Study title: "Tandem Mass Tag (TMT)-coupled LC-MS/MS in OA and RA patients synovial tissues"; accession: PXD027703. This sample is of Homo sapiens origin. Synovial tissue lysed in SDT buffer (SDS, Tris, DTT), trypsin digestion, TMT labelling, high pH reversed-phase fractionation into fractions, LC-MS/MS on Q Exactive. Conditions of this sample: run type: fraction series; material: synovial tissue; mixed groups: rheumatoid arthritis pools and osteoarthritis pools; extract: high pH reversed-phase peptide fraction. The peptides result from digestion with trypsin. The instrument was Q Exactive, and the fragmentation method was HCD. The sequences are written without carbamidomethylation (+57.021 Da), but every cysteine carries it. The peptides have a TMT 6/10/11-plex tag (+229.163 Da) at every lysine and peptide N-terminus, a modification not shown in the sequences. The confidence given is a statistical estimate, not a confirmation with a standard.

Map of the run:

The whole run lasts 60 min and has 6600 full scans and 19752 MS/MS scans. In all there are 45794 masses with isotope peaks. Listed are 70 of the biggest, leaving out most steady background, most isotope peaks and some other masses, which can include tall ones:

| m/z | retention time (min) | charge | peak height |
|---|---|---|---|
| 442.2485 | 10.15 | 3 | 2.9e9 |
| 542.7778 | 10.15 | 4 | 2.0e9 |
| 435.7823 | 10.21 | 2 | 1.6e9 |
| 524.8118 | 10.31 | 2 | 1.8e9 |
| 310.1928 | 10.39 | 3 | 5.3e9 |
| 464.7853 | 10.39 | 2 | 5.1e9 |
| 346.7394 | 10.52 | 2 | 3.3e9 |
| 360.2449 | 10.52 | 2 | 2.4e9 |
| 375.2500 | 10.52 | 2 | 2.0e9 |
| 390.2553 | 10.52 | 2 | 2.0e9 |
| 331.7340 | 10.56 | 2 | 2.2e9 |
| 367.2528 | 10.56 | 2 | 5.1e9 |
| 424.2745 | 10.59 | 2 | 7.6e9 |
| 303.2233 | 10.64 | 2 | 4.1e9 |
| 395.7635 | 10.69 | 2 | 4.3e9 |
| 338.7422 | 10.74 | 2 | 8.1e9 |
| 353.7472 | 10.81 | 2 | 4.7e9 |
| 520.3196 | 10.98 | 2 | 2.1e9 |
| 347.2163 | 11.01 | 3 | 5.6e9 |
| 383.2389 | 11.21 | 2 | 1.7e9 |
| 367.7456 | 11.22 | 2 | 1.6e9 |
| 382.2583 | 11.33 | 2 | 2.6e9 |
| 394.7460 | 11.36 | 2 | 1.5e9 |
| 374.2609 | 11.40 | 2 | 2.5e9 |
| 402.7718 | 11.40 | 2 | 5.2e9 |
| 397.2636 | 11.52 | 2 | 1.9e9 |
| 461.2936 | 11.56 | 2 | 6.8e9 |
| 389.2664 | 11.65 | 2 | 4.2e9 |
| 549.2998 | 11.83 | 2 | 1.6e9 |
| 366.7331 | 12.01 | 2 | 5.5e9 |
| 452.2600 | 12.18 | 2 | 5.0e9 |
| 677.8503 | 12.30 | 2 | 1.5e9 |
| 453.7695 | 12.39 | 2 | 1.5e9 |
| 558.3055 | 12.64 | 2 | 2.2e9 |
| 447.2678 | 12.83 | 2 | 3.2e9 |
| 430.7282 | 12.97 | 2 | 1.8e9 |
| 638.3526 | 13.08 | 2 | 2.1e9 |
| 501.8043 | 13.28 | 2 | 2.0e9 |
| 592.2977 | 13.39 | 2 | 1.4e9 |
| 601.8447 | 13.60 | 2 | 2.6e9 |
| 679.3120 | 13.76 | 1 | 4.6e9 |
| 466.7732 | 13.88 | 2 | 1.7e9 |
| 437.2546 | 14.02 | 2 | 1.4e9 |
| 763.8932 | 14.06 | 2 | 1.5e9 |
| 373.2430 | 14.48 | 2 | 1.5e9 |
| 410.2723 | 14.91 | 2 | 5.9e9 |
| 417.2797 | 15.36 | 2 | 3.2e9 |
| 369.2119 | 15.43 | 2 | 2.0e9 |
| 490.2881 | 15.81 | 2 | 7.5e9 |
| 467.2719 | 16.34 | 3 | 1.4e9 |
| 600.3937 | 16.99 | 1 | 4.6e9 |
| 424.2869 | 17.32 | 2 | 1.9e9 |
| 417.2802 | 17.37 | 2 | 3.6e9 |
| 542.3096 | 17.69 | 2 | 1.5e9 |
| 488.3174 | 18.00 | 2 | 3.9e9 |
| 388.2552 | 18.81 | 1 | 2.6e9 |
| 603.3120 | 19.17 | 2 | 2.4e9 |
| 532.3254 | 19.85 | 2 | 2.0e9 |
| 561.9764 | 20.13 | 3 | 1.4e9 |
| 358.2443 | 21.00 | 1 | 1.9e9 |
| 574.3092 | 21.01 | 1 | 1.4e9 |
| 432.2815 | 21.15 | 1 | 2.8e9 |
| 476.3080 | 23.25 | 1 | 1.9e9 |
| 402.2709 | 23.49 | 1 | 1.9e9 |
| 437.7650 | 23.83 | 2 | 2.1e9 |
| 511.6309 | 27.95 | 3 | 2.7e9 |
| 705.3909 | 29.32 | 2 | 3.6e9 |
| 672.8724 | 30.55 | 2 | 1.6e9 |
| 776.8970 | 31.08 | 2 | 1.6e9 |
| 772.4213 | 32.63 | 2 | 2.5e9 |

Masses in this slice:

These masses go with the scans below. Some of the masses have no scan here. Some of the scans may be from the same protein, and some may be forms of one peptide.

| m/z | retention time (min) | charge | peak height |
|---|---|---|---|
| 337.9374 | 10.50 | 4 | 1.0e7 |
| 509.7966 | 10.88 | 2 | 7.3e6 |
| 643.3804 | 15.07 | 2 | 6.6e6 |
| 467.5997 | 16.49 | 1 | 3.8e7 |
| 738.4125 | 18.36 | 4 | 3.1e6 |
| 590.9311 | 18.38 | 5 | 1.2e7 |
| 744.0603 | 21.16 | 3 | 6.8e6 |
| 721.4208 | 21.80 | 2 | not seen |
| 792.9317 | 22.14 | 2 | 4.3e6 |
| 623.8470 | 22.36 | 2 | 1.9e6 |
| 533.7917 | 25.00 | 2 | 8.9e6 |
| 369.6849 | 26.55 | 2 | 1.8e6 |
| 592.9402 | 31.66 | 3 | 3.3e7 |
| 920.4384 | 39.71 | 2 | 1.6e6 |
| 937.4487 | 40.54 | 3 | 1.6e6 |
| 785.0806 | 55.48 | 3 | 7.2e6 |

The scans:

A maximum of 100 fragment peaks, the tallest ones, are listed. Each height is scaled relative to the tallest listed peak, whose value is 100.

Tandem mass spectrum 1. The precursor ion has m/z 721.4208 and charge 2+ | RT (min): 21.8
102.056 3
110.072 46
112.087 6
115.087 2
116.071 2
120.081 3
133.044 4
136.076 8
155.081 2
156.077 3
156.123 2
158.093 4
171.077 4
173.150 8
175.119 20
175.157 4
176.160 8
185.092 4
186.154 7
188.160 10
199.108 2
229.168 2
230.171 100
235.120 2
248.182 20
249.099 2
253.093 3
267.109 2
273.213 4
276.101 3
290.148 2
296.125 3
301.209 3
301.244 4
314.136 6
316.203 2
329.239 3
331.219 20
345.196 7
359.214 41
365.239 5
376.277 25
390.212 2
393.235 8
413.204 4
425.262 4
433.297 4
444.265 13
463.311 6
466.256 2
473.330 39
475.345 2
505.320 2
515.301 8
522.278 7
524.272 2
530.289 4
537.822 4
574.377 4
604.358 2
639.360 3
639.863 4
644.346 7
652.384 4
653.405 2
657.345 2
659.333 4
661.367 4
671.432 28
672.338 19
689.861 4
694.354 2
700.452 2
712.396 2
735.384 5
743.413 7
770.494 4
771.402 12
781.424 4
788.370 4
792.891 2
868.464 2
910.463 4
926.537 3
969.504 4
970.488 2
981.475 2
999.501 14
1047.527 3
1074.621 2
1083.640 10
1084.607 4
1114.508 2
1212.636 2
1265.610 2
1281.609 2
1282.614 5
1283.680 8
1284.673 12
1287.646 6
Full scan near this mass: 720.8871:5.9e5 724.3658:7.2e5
Annotation: 102.056 -> immonium E | 230.171 -> cleaved tag | 296.125 -> int PSE-H2O | 314.136 -> int PSE | 331.219 -> a1 | 359.214 -> b1 | 376.277 -> y1 | 413.204 -> int PSEV | 473.330 -> y2 | 515.301 -> a3 | 574.377 -> y3 | 644.346 -> a4 | 671.432 -> y4 | 672.338 -> b4 | 743.413 -> a5 | 770.494 -> y5 | 771.402 -> b5 | 868.464 -> b6 | 969.504 -> b7 | 1083.640 -> y8
Ranked matches: {"EPSEVPTPK": "confident"}
From: High mobility group protein HMG-I/HMG-Y (HMGA1, P17096)

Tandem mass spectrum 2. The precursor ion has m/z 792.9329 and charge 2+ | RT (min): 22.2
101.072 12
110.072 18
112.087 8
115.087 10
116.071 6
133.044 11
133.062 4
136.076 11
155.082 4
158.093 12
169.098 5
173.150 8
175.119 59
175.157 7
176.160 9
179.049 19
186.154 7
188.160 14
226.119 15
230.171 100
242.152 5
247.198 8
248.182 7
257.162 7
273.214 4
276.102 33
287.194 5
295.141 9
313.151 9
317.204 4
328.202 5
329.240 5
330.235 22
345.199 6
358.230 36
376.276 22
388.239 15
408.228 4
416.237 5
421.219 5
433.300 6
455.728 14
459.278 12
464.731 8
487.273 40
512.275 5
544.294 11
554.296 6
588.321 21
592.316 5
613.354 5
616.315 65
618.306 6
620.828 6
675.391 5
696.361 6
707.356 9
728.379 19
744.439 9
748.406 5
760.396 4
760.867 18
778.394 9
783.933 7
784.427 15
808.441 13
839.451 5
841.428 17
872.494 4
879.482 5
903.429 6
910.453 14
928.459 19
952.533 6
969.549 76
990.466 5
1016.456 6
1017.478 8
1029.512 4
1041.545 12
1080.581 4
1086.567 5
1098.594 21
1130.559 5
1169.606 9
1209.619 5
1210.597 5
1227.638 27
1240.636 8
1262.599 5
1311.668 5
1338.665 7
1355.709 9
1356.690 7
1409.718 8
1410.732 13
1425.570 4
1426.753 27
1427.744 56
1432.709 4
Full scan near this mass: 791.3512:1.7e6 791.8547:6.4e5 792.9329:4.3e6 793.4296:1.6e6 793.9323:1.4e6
Annotation: 101.072 -> immonium Q | 112.087 -> immonium R-NH3 | 158.093 -> y1-NH3 | 175.119 -> y1 | 226.119 -> int PQ | 230.171 -> cleaved tag | 242.152 -> int LQ | 257.162 -> y2-NH3 | 295.141 -> int PQS-H2O | 313.151 -> int PQS | 328.202 -> y3-NH3 | 330.235 -> a1 | 358.230 -> b1 | 459.278 -> a2 | 487.273 -> b2 | 554.296 -> int PQSLQ | 588.321 -> a3 | 616.315 -> b3 | 744.439 -> y7 | 783.933 -> prec-H2O++ | 784.427 -> prec-NH3++ | 841.428 -> b5 | 872.494 -> y8 | 910.453 -> b6-H2O | 928.459 -> b6 | 969.549 -> y9 | 1041.545 -> b7 | 1080.581 -> y10-H2O | 1098.594 -> y10 | 1169.606 -> b8 | 1209.619 -> y11-H2O | 1227.638 -> y11 | 1240.636 -> b9 | 1311.668 -> b10
Ranked matches: {"QEEPQSLQAAVR": "confident"}
From: Protein PML (PML, P29590)
Likely co-fragmented peptide: DAQYAPGYDK, 2+, precursor 793.42. Ions: 376.276 -> y1 | 416.237 -> b2 | 544.294 -> b3 | 707.356 -> b4 | 778.394 -> b5 | 808.441 -> y5 | 879.482 -> y6

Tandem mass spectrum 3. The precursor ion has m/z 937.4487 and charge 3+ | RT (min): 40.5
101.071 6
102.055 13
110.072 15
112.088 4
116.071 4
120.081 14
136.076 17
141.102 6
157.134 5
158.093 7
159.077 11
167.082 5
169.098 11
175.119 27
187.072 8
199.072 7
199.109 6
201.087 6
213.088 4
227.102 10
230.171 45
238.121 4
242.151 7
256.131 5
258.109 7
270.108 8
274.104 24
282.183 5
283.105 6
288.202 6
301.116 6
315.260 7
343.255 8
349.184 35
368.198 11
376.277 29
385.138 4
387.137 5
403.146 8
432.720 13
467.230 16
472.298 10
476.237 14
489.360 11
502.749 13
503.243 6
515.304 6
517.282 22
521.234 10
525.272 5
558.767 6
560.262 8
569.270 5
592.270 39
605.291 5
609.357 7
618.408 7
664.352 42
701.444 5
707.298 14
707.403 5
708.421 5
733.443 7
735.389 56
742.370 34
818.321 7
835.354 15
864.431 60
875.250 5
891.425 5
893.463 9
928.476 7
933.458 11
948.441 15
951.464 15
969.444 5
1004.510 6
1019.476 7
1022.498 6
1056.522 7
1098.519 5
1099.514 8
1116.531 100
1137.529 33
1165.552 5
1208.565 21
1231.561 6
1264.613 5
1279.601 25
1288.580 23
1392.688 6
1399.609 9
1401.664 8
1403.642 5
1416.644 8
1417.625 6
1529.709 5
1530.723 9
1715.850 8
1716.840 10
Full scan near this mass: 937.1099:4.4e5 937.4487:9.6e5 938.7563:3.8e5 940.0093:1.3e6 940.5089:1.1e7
Annotation: no ion series assigned
Ranked matches: unidentified

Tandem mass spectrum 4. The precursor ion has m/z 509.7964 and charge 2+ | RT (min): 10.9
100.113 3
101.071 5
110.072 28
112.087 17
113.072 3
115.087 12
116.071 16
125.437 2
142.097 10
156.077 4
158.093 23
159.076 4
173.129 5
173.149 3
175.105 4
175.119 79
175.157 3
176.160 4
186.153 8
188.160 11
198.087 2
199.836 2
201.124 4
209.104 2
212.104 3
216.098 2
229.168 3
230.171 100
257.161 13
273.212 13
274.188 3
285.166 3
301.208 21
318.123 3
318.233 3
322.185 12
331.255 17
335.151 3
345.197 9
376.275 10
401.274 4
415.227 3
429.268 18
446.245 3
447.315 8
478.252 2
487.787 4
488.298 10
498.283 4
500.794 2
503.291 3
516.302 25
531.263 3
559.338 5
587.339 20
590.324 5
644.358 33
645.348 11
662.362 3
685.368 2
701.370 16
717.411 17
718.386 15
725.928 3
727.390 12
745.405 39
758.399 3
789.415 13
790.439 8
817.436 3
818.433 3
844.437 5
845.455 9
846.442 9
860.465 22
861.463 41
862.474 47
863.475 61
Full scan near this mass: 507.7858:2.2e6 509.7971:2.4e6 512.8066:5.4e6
Annotation: 101.071 -> immonium Q | 112.087 -> immonium R-NH3 | 158.093 -> y1-NH3 | 175.119 -> y1 | 198.087 -> int SAG-H2O | 216.098 -> int SAG | 230.171 -> cleaved tag | 257.161 -> y2-NH3 | 273.212 -> a1 | 274.188 -> y2 | 301.208 -> b1 | 401.274 -> a2 | 415.227 -> y4-NH3 | 429.268 -> b2 | 498.283 -> b3-H2O | 500.794 -> prec-H2O++ | 503.291 -> y5 | 516.302 -> b3 | 559.338 -> a4 | 587.339 -> b4 | 590.324 -> y6 | 644.358 -> b5 | 717.411 -> a6 | 718.386 -> y7 | 727.390 -> b6-H2O | 745.405 -> b6
Ranked matches: {"AQSAGTVR": "confident"}
From: Calpastatin (CAST, P20810)

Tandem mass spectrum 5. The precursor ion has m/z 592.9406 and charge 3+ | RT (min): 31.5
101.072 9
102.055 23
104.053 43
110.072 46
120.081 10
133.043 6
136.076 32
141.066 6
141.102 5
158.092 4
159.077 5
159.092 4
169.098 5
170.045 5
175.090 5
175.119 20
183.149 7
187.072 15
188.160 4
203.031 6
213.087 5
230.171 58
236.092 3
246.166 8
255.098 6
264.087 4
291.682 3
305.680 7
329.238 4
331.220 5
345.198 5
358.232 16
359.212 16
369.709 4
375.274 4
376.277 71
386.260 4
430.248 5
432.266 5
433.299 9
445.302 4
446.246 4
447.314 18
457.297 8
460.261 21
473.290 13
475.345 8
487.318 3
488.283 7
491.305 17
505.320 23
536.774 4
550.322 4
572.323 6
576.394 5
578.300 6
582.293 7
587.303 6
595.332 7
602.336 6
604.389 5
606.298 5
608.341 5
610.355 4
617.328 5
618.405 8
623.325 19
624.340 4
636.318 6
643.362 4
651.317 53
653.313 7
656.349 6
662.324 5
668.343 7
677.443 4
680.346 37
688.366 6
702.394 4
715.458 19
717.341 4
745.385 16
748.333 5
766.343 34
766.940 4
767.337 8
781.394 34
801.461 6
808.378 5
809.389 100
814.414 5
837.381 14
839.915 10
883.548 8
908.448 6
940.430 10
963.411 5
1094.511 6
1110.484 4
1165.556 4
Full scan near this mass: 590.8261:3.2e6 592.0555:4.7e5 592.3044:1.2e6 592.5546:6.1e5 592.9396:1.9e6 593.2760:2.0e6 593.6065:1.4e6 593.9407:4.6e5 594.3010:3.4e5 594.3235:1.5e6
Annotation: no ion series assigned
Ranked matches: no reliable match

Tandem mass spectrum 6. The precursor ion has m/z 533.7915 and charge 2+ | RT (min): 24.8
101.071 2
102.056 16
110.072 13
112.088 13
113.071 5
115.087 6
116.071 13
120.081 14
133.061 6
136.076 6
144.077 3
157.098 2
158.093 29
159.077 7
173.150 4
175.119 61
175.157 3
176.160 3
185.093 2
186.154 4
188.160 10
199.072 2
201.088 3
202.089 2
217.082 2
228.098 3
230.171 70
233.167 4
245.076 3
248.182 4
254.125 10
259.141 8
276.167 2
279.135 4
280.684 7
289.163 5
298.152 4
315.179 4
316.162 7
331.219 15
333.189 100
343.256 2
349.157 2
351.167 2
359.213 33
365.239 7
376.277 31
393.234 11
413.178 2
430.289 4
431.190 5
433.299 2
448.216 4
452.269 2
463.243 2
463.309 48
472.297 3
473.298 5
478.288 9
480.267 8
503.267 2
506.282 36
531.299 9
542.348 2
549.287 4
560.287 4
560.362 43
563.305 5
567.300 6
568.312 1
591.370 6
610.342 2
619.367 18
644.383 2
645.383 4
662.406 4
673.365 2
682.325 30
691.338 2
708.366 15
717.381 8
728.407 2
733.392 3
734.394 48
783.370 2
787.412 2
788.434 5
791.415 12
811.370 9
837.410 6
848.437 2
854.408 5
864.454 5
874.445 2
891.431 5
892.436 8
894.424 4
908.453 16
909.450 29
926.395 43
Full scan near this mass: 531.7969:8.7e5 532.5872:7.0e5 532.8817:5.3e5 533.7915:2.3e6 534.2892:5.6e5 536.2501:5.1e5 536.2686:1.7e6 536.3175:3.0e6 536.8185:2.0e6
Annotation: 102.056 -> immonium E | 112.088 -> immonium R-NH3 | 120.081 -> immonium F | 158.093 -> y1-NH3 | 159.077 -> int GT | 175.119 -> y1 | 230.171 -> cleaved tag | 259.141 -> y2-NH3 | 276.167 -> y2 | 315.179 -> y3-H2O | 316.162 -> y3-NH3 | 331.219 -> a1 | 333.189 -> y3 | 359.213 -> b1 | 431.190 -> y4-NH3 | 448.216 -> y4 | 478.288 -> a2 | 506.282 -> b2 | 591.370 -> a3 | 619.367 -> b3 | 691.338 -> y6-NH3 | 708.366 -> y6 | 734.394 -> b4 | 791.415 -> b5 | 874.445 -> b6-H2O
Ranked matches: {"EFLDGTR": "confident"}
From: Protein PML (PML, P29590)

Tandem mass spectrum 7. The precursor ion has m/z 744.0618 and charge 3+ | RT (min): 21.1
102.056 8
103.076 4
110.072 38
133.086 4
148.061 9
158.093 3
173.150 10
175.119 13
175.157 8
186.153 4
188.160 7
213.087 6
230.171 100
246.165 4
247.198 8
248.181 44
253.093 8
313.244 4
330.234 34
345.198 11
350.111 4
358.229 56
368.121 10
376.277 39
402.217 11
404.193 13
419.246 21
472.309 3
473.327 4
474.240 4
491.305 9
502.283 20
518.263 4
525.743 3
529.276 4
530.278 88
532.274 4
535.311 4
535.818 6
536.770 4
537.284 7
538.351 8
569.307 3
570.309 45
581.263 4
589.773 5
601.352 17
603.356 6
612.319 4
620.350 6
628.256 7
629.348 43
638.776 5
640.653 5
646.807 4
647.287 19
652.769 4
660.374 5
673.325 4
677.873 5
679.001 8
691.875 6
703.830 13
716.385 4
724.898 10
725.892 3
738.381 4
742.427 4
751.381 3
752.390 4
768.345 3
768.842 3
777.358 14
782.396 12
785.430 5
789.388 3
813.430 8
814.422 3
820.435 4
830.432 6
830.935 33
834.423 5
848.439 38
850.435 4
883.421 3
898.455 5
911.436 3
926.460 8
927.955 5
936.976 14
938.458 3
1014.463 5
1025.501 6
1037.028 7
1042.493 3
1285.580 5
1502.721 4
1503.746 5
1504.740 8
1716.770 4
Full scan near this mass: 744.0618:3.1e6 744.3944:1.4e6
Annotation: 102.056 -> immonium E | 230.171 -> cleaved tag | 330.234 -> a1 | 358.229 -> b1 | 376.277 -> y1 | 491.305 -> y2 | 570.309 -> b3 | 601.352 -> int ENK | 603.356 -> y6++ | 620.350 -> y3 | 660.374 -> y7++ | 691.875 -> b8++ | 716.385 -> y8-NH3++ | 724.898 -> y8++ | 738.381 -> prec-NH3+++ | 751.381 -> y4 | 782.396 -> b5 | 813.430 -> int PDENK | 830.432 -> y5-H2O | 830.935 -> y10++ | 848.439 -> y5 | 911.436 -> b6 | 927.955 -> b12++ | 936.976 -> y12++
Ranked matches: {"QPDPDENKPMEDK": "confident"}
From: Calpastatin (CAST, P20810)

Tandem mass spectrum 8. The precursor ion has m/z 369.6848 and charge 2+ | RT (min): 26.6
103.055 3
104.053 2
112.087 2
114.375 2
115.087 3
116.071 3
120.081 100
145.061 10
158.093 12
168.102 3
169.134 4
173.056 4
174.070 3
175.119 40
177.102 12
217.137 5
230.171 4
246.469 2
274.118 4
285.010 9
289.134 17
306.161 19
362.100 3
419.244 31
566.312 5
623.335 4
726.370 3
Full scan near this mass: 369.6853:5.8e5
Annotation: no ion series assigned
Ranked matches: unidentified

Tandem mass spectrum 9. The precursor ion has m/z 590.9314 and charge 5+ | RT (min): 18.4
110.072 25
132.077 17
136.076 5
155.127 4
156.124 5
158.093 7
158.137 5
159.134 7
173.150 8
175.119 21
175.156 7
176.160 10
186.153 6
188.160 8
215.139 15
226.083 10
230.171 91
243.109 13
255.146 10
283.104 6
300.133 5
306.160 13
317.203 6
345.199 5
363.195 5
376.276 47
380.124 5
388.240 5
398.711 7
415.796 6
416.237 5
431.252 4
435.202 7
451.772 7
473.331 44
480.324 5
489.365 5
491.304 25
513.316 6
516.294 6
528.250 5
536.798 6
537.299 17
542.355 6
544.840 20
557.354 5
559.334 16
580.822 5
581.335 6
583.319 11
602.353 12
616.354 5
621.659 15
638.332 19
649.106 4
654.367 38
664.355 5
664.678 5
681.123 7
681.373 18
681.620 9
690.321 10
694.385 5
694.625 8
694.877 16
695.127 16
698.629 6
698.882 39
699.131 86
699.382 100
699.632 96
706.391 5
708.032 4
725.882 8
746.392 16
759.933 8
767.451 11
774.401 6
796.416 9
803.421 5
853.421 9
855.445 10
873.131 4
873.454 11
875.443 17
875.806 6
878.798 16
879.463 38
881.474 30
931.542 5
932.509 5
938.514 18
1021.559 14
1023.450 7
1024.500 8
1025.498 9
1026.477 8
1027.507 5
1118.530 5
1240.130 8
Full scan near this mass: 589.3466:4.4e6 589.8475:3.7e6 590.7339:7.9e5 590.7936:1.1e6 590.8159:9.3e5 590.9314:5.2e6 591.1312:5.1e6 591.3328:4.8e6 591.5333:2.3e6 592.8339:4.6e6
Annotation: 230.171 -> cleaved tag | 376.276 -> y1 | 388.240 -> a2 | 415.796 -> y3++ | 416.237 -> b2 | 451.772 -> b4++ | 473.331 -> y2 | 480.324 -> y4++ | 516.294 -> b5++ | 544.840 -> y5++ | 559.334 -> y8+++ | 580.822 -> b6++ | 583.319 -> b9+++ | 602.353 -> y6++ | 621.659 -> b10+++ | 638.332 -> b7++ | 664.678 -> b11+++
Ranked matches: {"GEKEEEDKDDEEKPK": "confident"}
From: Heat shock protein HSP 90-beta (HSP90AB1, P08238) (or a close relative)

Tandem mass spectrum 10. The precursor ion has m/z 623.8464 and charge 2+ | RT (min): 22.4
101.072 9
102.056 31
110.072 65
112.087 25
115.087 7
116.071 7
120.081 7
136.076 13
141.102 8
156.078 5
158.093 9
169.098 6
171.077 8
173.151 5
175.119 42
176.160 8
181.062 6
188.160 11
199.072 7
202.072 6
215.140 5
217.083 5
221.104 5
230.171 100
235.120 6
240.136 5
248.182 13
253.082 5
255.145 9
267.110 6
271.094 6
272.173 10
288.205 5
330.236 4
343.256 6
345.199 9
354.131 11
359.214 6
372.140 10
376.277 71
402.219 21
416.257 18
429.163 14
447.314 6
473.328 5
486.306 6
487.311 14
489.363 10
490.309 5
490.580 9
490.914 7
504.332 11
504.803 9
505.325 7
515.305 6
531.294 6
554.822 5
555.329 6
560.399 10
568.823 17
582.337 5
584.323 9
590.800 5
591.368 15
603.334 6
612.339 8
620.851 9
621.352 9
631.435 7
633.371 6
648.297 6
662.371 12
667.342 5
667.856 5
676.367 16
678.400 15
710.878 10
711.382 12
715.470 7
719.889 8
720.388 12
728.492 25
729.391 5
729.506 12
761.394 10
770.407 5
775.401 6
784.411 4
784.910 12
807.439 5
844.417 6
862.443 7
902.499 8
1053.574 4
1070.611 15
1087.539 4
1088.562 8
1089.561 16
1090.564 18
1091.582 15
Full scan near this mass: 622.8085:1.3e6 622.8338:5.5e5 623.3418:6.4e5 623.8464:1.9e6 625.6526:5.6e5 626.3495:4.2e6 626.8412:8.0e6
Annotation: 102.056 -> immonium E | 112.087 -> immonium R-NH3 | 158.093 -> y1-NH3 | 175.119 -> y1 | 230.171 -> cleaved tag | 255.145 -> y2-NH3 | 272.173 -> y2 | 345.199 -> b1 | 486.306 -> y4 | 531.294 -> b3 | 761.394 -> b5 | 844.417 -> b6-H2O | 862.443 -> b6 | 902.499 -> y8
Ranked matches: {"DSVTETLPR": "probable"}
From: Coagulation factor XI (F11, P03951)

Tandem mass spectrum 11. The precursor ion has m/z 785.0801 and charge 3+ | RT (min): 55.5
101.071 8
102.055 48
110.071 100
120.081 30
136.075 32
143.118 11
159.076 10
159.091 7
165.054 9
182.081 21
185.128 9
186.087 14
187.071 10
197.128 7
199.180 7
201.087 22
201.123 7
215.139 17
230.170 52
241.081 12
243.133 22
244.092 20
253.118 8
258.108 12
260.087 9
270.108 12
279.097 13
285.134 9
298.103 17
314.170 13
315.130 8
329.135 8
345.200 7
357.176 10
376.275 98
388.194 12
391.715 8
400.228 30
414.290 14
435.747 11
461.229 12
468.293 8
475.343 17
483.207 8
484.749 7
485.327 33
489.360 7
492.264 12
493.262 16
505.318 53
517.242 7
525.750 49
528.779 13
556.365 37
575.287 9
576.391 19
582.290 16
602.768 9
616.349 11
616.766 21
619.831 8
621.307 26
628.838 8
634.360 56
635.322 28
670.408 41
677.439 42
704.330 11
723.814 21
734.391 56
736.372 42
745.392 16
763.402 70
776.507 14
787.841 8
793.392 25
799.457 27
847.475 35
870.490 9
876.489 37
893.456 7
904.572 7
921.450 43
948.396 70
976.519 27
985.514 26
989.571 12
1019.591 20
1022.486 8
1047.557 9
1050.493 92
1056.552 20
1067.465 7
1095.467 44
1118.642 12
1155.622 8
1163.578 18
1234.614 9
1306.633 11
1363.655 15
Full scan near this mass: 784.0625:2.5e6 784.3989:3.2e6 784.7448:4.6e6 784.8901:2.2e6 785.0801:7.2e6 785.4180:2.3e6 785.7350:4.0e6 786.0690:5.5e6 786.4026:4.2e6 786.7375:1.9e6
Annotation: 101.071 -> immonium Q | 102.055 -> immonium E | 120.081 -> immonium F | 230.170 -> cleaved tag | 314.170 -> int ELA | 315.130 -> int GQE | 376.275 -> y1 | 505.318 -> y2 | 616.349 -> y3-H2O | 634.360 -> y3 | 635.322 -> b3 | 736.372 -> b4 | 745.392 -> y4-H2O | 763.402 -> y4 | 793.392 -> b5 | 876.489 -> y5 | 893.456 -> a6 | 921.450 -> b6 | 989.571 -> y6 | 1050.493 -> b7 | 1163.578 -> b8 | 1234.614 -> b9 | 1363.655 -> b10
Ranked matches: {"FEETGQELAELLEEEK picked at isotope +1": "confident"}
From: ADP-ribosylation factor-like protein 3 (ARL3, P36405)

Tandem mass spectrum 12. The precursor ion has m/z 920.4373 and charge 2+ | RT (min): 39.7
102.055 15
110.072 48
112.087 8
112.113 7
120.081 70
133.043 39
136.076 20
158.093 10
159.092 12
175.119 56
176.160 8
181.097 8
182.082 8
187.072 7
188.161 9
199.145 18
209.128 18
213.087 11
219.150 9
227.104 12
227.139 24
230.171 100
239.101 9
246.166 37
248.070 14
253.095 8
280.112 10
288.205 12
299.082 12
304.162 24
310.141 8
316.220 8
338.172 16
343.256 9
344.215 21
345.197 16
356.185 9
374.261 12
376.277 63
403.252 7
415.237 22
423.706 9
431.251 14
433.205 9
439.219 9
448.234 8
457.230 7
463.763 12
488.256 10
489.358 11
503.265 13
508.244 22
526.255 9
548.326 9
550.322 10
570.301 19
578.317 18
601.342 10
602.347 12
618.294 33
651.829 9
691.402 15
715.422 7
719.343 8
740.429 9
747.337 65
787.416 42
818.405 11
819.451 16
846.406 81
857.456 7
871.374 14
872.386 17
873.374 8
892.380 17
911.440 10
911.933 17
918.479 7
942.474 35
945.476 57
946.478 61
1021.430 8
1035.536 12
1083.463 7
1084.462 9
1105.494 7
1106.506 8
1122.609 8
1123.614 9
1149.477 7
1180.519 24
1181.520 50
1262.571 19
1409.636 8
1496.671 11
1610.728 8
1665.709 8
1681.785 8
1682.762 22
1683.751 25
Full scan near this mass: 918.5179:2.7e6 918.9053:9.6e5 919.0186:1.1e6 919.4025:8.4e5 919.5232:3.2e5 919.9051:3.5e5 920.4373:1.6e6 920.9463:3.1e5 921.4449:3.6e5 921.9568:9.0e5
Annotation: 102.055 -> immonium E | 112.087 -> immonium R-NH3 | 120.081 -> immonium F | 158.093 -> y1-NH3 | 159.092 -> immonium W | 175.119 -> y1 | 230.171 -> cleaved tag | 304.162 -> y2 | 316.220 -> a1 | 344.215 -> b1 | 403.252 -> a2 | 431.251 -> b2 | 433.205 -> y3 | 550.322 -> a3 | 578.317 -> b3 | 691.402 -> b4 | 819.451 -> b5 | 892.380 -> y7 | 911.440 -> prec-H2O++ | 911.933 -> prec-NH3++ | 1021.430 -> y8 | 1035.536 -> b7 | 1149.477 -> y9 | 1262.571 -> y10 | 1409.636 -> y11 | 1496.671 -> y12
Ranked matches: {"NSFLQESWGEEER": "confident"}
From: Galectin-8 (LGALS8, O00214)

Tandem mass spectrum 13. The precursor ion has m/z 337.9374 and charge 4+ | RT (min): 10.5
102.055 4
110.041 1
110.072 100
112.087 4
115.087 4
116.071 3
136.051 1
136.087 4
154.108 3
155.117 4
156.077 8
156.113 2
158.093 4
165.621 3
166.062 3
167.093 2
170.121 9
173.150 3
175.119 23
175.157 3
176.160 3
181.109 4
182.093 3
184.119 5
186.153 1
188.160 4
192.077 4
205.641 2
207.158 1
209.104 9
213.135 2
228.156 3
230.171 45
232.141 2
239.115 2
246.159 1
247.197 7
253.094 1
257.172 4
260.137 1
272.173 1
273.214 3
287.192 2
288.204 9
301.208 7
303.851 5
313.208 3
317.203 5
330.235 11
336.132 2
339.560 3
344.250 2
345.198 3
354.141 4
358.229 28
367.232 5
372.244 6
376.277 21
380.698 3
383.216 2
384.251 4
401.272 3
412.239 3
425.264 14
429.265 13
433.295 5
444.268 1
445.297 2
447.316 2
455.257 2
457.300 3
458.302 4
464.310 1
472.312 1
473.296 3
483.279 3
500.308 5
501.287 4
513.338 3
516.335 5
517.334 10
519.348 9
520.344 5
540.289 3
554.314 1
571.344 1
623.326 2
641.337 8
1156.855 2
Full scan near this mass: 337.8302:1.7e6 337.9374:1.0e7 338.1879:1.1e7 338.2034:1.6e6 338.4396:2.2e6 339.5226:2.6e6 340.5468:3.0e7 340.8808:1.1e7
Annotation: 110.072 -> immonium H | 112.087 -> immonium R-NH3 | 158.093 -> y1-NH3 | 175.119 -> y1 | 181.109 -> int AH-CO | 209.104 -> int AH | 213.135 -> y3++ | 230.171 -> cleaved tag | 239.115 -> int HT | 253.094 -> int DH | 260.137 -> y6+++ | 288.204 -> y2 | 330.235 -> a1 | 336.132 -> int HTD-H2O | 354.141 -> int HTD | 358.229 -> b1 | 380.698 -> y6-H2O++ | 401.272 -> a2 | 412.239 -> b2-NH3 | 425.264 -> y3 | 429.265 -> b2 | 472.312 -> a3 | 483.279 -> b3-NH3 | 500.308 -> b3 | 540.289 -> y4 | 554.314 -> b4-NH3 | 571.344 -> b4 | 623.326 -> y5-H2O | 641.337 -> y5
Ranked matches: {"QAAAHTDHLR": "confident"}
From: MICOS complex subunit MIC60 (IMMT, Q16891)

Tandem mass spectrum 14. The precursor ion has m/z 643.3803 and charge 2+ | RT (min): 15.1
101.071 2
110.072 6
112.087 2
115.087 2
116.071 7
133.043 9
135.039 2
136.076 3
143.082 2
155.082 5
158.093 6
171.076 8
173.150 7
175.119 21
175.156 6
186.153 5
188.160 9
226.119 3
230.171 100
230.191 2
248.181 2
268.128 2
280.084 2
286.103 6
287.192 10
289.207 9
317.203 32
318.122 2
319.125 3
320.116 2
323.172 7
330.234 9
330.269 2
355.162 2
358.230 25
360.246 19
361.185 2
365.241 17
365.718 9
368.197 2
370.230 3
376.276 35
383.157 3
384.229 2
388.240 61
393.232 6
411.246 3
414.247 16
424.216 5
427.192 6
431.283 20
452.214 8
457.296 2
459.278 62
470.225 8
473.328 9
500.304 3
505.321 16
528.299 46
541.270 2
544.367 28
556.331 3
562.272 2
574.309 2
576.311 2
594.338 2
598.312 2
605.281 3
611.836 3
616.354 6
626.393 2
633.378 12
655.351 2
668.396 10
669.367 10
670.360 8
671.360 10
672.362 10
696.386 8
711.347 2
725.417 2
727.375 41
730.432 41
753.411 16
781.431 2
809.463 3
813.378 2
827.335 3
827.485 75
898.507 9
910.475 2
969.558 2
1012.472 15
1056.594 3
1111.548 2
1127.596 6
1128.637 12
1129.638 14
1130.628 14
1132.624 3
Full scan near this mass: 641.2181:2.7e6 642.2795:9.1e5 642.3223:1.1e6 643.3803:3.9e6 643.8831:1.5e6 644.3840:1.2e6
Annotation: 101.071 -> immonium Q | 115.087 -> int AA-CO | 143.082 -> int AA | 226.119 -> int PQ | 230.171 -> cleaved tag | 289.207 -> a1 | 317.203 -> b1 | 323.172 -> int PPQ | 355.162 -> int PQE | 360.246 -> a2 | 365.718 -> y4++ | 370.230 -> b2-H2O | 376.276 -> y1 | 388.240 -> b2 | 414.247 -> y5++ | 431.283 -> a3 | 452.214 -> int PPQE | 459.278 -> b3 | 505.321 -> y2 | 556.331 -> b4 | 616.354 -> y3-NH3 | 633.378 -> y3 | 730.432 -> y4 | 827.485 -> y5 | 969.558 -> y7
Ranked matches: {"SAAPPQEK": "confident"}
From: Calpastatin (CAST, P20810)

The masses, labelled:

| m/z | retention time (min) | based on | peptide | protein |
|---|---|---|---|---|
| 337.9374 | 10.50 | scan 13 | QAAAHTDHLR | IMMT |
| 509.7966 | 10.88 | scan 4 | AQSAGTVR | CAST |
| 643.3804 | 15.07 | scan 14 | SAAPPQEK | CAST |
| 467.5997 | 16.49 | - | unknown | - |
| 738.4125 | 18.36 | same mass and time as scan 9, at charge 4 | GEKEEEDKDDEEKPK | HSP90AB1 (or a close relative) |
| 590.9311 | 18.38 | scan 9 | GEKEEEDKDDEEKPK | HSP90AB1 (or a close relative) |
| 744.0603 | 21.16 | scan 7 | QPDPDENKPMEDK | CAST |
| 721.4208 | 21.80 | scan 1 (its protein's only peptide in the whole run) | EPSEVPTPK | HMGA1 (rests on one peptide) |
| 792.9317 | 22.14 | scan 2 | QEEPQSLQAAVR | PML |
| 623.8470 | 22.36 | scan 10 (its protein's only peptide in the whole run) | DSVTETLPR | F11 (rests on one peptide) |
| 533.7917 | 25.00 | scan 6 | EFLDGTR | PML |
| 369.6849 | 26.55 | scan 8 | unknown | - |
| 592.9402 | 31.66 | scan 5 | unknown | - |
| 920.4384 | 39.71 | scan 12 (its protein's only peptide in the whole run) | NSFLQESWGEEER | LGALS8 (rests on one peptide) |
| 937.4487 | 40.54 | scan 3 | unknown | - |
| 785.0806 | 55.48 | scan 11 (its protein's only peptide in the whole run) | FEETGQELAELLEEEK picked at isotope +1 | ARL3 (rests on one peptide) |

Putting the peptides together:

- Scans 2 and 6: 2 peptides of Protein PML (PML, P29590). These scans cover residues 176-182 and 361-372 of its 882 residues.
- Scans 4, 7 and 14: 3 peptides of Calpastatin (CAST, P20810). These scans cover residues 262-277 and 582-594 of its 708 residues.